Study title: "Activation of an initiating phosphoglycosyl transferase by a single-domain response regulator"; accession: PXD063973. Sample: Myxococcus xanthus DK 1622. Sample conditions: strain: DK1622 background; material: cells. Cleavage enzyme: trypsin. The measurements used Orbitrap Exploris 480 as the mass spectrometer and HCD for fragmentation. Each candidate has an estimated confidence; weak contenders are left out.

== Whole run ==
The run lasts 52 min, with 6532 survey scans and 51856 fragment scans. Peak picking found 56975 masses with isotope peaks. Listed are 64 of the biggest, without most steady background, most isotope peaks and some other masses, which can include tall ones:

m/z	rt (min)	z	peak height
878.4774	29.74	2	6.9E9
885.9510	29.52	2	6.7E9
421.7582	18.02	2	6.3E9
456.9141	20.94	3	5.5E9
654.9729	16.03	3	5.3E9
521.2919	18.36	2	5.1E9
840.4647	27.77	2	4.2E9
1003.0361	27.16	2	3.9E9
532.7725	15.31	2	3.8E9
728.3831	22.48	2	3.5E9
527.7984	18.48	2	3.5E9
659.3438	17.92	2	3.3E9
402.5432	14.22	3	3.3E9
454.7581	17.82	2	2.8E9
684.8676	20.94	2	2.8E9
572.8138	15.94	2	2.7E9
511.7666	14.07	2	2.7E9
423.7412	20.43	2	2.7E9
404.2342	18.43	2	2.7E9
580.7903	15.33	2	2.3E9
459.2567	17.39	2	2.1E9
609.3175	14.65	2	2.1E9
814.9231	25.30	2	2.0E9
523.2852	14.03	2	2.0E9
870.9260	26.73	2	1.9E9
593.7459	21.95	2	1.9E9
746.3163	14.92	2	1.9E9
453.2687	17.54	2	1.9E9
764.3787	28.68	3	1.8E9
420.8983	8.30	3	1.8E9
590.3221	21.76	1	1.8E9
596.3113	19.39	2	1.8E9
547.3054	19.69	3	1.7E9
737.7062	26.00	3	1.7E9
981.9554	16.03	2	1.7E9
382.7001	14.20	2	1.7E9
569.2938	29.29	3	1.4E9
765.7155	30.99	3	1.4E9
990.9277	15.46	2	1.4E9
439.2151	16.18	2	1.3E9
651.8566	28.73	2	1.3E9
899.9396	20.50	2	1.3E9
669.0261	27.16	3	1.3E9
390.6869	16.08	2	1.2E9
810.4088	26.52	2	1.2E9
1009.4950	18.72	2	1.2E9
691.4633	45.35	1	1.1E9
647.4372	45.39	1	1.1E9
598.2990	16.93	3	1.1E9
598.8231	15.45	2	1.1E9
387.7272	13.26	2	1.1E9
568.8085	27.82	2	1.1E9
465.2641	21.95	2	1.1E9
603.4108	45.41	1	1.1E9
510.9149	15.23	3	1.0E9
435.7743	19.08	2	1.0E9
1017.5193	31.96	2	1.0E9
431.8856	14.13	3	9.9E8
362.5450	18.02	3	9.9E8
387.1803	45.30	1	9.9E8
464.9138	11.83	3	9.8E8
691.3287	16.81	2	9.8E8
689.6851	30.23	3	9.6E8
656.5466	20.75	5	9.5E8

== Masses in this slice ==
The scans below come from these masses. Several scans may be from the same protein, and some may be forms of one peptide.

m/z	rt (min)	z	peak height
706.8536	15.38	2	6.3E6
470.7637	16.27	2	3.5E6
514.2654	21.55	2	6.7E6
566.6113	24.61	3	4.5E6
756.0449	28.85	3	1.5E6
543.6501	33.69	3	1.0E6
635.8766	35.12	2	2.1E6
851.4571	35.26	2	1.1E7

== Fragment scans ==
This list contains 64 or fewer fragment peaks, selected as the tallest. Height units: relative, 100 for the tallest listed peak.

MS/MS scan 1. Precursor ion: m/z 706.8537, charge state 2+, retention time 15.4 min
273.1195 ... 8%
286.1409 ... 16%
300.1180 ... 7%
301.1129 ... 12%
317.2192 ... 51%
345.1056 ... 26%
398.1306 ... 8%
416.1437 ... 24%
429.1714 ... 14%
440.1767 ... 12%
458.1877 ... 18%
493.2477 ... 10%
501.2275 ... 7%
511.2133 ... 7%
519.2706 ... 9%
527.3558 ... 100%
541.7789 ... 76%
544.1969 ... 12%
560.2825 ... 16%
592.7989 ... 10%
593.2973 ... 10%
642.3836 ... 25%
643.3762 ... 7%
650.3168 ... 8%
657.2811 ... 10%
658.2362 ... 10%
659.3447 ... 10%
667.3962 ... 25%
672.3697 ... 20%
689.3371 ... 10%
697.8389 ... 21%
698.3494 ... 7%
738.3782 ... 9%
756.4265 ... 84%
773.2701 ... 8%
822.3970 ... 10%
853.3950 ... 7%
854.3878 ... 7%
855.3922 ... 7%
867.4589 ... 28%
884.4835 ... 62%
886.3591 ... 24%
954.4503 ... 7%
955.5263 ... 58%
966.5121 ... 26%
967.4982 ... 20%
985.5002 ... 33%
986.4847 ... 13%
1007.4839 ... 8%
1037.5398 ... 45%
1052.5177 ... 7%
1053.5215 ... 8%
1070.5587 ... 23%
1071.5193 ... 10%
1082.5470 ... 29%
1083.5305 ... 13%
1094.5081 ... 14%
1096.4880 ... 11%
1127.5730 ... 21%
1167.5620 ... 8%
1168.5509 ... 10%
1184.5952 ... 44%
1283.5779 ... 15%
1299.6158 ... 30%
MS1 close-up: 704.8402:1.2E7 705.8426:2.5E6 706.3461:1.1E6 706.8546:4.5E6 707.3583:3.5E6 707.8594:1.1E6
Ranked matches:
- LDGGDAQNDPIVAK	high, 99%
Assignments: 286.1409 is b3 | 301.1129 is int GGDA | 317.2192 is y3 | 345.1056 is int DGGD | 429.1714 is int DAQN | 440.1767 is b5-H2O | 458.1877 is b5 | 511.2133 is b6-H2O | 527.3558 is y5 | 592.7989 is y12^2+ | 593.2973 is y12^2+ M+1 | 642.3836 is y6 | 650.3168 is y13^2+ | 657.2811 is b7 | 697.8389 is precursor-H2O^2+ | 698.3494 is precursor-NH3^2+ | 756.4265 is y7 | 867.4589 is y8-NH3 | 884.4835 is y8 | 886.3591 is b9 | 955.5263 is y9 | 1053.5215 is y10-NH3 | 1070.5587 is y10 | 1096.4880 is b11 | 1127.5730 is y11 | 1167.5620 is y12-NH3 | 1184.5952 is y12 | 1299.6158 is y13

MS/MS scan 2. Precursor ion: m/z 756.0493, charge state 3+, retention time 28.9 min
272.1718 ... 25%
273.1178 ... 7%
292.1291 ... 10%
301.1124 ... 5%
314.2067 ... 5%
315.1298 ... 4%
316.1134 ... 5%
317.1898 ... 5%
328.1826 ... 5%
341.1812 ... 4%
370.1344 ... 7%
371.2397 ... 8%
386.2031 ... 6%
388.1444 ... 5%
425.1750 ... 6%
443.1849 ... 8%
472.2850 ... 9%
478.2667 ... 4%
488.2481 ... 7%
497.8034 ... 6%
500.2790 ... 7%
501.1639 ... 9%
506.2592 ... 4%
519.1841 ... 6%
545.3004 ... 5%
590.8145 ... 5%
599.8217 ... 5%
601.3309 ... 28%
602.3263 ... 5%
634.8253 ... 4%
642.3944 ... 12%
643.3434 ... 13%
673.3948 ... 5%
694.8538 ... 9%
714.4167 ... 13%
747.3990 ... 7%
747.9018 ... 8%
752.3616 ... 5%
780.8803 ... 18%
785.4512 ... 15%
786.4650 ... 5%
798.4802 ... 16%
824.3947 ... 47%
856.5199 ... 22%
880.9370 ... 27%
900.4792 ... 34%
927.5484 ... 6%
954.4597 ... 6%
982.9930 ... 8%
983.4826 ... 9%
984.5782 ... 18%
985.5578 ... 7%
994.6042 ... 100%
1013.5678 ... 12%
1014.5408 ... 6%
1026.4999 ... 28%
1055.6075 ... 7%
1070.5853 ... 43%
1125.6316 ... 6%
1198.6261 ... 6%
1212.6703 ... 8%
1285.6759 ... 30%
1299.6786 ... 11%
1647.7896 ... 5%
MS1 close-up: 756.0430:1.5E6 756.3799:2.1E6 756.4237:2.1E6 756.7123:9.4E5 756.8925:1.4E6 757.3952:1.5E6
Ranked matches:
- TLSGFLSGDSGEEEALKEVAAR	fairly high, 90%
Assignments: 292.1291 is int SGF | 316.1134 is int GEE | 317.1898 is y3 | 341.1812 is b4-H2O | 478.2667 is a5 | 488.2481 is b5-H2O | 506.2592 is b5 | 545.3004 is y5 | 601.3309 is b6-H2O | 673.3948 is y6 | 694.8538 is y13^2+ | 752.3616 is y14^2+ | 780.8803 is y15^2+ | 824.3947 is y16^2+ | 880.9370 is y17^2+ | 954.4597 is y18^2+ | 982.9930 is y19^2+ | 1026.4999 is y20^2+ | 1647.7896 is y16
Probable co-eluting peptide: LLSQGLDAITEVPR, 2+, precursor 756.42. Ions: 272.1718 is y2 | 314.2067 is b3 | 371.2397 is y3 | 500.2790 is y4 | 714.4167 is y6 | 785.4512 is y7 | 900.4792 is y8 | 1013.5678 is y9 | 1070.5853 is y10 | 1285.6759 is y12

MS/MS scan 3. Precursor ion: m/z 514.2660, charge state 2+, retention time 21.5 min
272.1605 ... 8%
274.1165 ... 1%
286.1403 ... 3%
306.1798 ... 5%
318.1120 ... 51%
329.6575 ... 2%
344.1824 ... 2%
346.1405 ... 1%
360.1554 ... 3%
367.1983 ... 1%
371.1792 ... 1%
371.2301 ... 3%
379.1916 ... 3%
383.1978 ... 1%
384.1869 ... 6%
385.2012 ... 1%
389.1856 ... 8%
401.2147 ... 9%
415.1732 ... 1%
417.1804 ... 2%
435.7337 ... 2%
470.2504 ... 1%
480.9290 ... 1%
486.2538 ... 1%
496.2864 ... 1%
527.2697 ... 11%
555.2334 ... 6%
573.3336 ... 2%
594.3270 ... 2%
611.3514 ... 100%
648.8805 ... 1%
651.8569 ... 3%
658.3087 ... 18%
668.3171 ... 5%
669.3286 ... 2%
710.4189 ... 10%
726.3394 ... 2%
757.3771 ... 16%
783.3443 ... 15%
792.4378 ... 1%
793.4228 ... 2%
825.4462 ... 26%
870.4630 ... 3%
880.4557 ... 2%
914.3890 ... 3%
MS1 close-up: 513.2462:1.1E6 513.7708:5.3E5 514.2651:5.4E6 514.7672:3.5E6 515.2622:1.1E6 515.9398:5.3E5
Ranked matches:
- AMDVPLPER	high, 99%
Assignments: 306.1798 is y5^2+ | 318.1120 is b3 | 346.1405 is int MDV | 384.1869 is y3-NH3 | 389.1856 is a4 | 401.2147 is y3 | 417.1804 is b4 | 496.2864 is y4-H2O | 594.3270 is y5-NH3 | 611.3514 is y5 | 710.4189 is y6 | 825.4462 is y7
Probable co-eluting peptide: LMDLGC(cam)YR, 2+, precursor 514.24. Ions: 555.2334 is y4 | 668.3171 is y5 | 783.3443 is y6 | 914.3890 is y7

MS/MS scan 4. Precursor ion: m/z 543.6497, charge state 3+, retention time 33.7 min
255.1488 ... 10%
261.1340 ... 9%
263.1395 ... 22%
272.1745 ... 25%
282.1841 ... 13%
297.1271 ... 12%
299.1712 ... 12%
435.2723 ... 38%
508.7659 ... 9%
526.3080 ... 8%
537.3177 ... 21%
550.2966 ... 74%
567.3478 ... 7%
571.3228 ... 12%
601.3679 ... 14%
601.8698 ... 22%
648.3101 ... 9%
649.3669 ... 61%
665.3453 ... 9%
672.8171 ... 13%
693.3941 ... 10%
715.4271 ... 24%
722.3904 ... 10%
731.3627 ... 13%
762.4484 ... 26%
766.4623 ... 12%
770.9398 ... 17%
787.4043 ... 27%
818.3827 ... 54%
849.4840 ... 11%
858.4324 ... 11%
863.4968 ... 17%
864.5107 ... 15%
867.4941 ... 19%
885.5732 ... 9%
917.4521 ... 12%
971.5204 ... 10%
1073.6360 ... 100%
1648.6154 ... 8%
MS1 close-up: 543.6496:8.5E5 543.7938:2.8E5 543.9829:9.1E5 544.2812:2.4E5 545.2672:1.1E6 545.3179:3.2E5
Ranked matches:
- AQVEKPLTLVDLFR	high, 99%
Assignments: 299.1712 is b3 | 435.2723 is y3 | 537.3177 is y9^2+ | 550.2966 is y4 | 601.3679 is y10^2+ | 649.3669 is y5 | 715.4271 is y12^2+ | 762.4484 is y6 | 770.9398 is y13-NH3^2+ | 849.4840 is b8-H2O | 863.4968 is y7 | 867.4941 is b8 | 1073.6360 is y9

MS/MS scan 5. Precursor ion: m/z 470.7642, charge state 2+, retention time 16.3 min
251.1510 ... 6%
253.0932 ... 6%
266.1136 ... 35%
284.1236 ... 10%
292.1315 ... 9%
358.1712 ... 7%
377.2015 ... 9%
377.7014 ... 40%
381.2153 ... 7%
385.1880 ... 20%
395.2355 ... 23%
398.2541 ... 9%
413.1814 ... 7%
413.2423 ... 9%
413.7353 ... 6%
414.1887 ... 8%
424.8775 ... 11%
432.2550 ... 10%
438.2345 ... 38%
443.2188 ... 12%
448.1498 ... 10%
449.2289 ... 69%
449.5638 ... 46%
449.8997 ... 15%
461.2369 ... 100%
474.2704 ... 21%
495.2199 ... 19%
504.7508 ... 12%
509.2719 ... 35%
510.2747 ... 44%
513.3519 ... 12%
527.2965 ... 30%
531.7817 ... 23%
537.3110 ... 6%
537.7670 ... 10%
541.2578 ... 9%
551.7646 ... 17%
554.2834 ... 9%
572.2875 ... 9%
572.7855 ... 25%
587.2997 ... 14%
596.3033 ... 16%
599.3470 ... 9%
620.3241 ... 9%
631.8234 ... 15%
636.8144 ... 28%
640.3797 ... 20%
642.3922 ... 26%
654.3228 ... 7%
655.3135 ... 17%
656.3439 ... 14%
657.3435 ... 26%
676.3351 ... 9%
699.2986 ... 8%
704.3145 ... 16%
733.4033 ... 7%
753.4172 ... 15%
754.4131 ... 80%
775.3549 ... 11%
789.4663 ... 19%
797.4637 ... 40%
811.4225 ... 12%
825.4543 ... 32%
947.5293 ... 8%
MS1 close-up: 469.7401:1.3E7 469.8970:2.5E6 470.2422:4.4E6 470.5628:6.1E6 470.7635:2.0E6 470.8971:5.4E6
Ranked matches: unknown

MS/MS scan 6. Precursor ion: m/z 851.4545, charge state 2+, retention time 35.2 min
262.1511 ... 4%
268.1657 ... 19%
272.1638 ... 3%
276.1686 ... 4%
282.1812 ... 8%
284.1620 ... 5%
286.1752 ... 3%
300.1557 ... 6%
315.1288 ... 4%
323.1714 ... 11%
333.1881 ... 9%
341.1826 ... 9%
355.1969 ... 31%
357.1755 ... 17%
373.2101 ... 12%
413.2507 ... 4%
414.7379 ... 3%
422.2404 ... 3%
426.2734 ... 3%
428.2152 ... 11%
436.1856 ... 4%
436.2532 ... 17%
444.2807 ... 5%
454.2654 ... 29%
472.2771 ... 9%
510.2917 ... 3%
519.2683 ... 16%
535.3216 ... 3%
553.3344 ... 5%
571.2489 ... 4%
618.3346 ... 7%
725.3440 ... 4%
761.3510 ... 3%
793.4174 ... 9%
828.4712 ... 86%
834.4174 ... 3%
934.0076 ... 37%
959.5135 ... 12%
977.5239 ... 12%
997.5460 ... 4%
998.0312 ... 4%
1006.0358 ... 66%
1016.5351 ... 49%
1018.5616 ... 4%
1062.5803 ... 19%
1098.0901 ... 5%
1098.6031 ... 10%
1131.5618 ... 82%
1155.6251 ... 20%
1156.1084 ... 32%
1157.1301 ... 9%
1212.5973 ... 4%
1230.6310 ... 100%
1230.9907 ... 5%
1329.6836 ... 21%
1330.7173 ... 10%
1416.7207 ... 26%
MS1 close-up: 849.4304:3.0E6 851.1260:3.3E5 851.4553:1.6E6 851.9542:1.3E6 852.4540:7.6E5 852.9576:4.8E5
Ranked matches:
- ATISVVDGMPIVWASR	high, 99%
Assignments: 262.1511 is y2 | 268.1657 is b3-H2O | 286.1752 is b3 | 333.1881 is y3 | 355.1969 is b4-H2O | 373.2101 is b4 | 444.2807 is a5 | 454.2654 is b5-H2O | 472.2771 is b5 | 519.2683 is y4 | 553.3344 is b6-H2O | 618.3346 is y5 | 828.4712 is y7 | 959.5135 is y8 | 1016.5351 is y9 | 1131.5618 is y10 | 1230.6310 is y11 | 1416.7207 is y13

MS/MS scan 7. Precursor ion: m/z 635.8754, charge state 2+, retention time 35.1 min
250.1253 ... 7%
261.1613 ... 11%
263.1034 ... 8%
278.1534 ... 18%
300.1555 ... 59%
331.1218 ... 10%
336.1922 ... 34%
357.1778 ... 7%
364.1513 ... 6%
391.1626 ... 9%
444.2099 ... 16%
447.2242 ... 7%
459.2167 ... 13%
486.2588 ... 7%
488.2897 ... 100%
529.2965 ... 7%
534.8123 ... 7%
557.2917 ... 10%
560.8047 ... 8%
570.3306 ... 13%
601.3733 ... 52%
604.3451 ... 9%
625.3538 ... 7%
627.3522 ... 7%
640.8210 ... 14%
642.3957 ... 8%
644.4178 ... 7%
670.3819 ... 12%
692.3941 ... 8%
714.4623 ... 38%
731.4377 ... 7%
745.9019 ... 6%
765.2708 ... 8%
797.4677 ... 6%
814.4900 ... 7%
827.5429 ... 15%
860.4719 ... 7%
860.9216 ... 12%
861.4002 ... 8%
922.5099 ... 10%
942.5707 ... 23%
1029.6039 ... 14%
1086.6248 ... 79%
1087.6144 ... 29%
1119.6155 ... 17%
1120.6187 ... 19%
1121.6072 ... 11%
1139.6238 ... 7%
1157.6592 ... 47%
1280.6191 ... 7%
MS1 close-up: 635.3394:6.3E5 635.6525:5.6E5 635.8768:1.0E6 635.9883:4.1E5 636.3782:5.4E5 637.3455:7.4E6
Ranked matches:
- IAGSDLILPLMK	high, 99%
Assignments: 278.1534 is y2 | 444.2099 is b5 | 488.2897 is y4 | 529.2965 is a6 | 534.8123 is y10-H2O^2+ | 557.2917 is b6 | 570.3306 is y11-H2O^2+ | 601.3733 is y5 | 670.3819 is b7 | 714.4623 is y6 | 827.5429 is y7 | 942.5707 is y8 | 1029.6039 is y9 | 1086.6248 is y10 | 1157.6592 is y11

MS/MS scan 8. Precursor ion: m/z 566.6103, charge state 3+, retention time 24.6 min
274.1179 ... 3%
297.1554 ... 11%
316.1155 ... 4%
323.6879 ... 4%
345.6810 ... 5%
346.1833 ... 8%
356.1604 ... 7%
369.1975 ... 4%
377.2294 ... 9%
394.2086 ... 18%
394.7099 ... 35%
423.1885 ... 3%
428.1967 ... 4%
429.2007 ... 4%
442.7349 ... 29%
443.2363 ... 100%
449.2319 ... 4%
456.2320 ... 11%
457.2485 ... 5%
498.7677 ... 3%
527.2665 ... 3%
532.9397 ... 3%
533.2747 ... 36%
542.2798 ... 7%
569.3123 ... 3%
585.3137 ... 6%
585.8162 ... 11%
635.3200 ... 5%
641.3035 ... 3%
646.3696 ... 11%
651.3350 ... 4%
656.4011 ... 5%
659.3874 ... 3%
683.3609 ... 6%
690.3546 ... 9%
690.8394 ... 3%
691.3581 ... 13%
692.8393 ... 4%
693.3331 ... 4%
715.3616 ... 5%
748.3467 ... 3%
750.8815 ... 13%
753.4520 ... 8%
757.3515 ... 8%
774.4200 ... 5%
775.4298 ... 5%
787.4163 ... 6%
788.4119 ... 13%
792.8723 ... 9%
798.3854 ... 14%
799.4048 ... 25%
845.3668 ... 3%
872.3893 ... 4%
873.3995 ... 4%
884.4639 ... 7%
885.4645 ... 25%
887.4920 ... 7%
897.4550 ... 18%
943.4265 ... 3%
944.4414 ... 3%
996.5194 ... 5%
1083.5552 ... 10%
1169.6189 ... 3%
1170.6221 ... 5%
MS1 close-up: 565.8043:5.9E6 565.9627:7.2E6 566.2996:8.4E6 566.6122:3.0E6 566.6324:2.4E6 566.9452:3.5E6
Ranked matches:
- IAEDWSVVDNISHGR	high, 99%
Assignments: 316.1155 is int AED | 369.1975 is y3 | 429.2007 is b4 | 449.2319 is y8^2+ | 456.2320 is y4 | 498.7677 is y9^2+ | 533.2747 is y10-H2O^2+ | 542.2798 is y10^2+ | 569.3123 is y5 | 635.3200 is y11^2+ | 683.3609 is y6 | 692.8393 is y12^2+ | 748.3467 is y13-H2O^2+ | 757.3515 is y13^2+ | 792.8723 is y14^2+ | 798.3854 is y7 | 897.4550 is y8 | 996.5194 is y9 | 1083.5552 is y10

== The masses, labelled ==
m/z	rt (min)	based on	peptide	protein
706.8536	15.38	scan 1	LDGGDAQNDPIVAK	Glycosyl transferase, WecB/TagA/CpsF family (Q1CVL7)
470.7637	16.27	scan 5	unlabelled	-
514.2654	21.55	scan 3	AMDVPLPER	Glycosyl transferase, WecB/TagA/CpsF family (Q1CVL7)
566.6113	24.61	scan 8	IAEDWSVVDNISHGR	Non-ribosomal peptide synthetase (Q1D8L0)
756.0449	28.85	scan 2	TLSGFLSGDSGEEEALKEVAAR	Non-ribosomal peptide synthetase (Q1D8L0)
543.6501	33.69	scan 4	AQVEKPLTLVDLFR	Non-ribosomal peptide synthetase (Q1D8L0)
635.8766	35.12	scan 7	IAGSDLILPLMK	Glycosyl transferase, WecB/TagA/CpsF family (Q1CVL7)
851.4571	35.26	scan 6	ATISVVDGMPIVWASR	Glycosyl transferase, WecB/TagA/CpsF family (Q1CVL7)

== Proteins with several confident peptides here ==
- Scans 1, 3, 6 and 7: 4 peptides of Glycosyl transferase, WecB/TagA/CpsF family (MXAN_7451, Q1CVL7). These scans cover residues 76-112 and 156-169 of its 271 residues.
- Scans 2, 4 and 8: 3 peptides of Non-ribosomal peptide synthetase (MXAN_2796, Q1D8L0). These scans cover residues 884-898, 1498-1511 and 1517-1538 of its 1555 residues.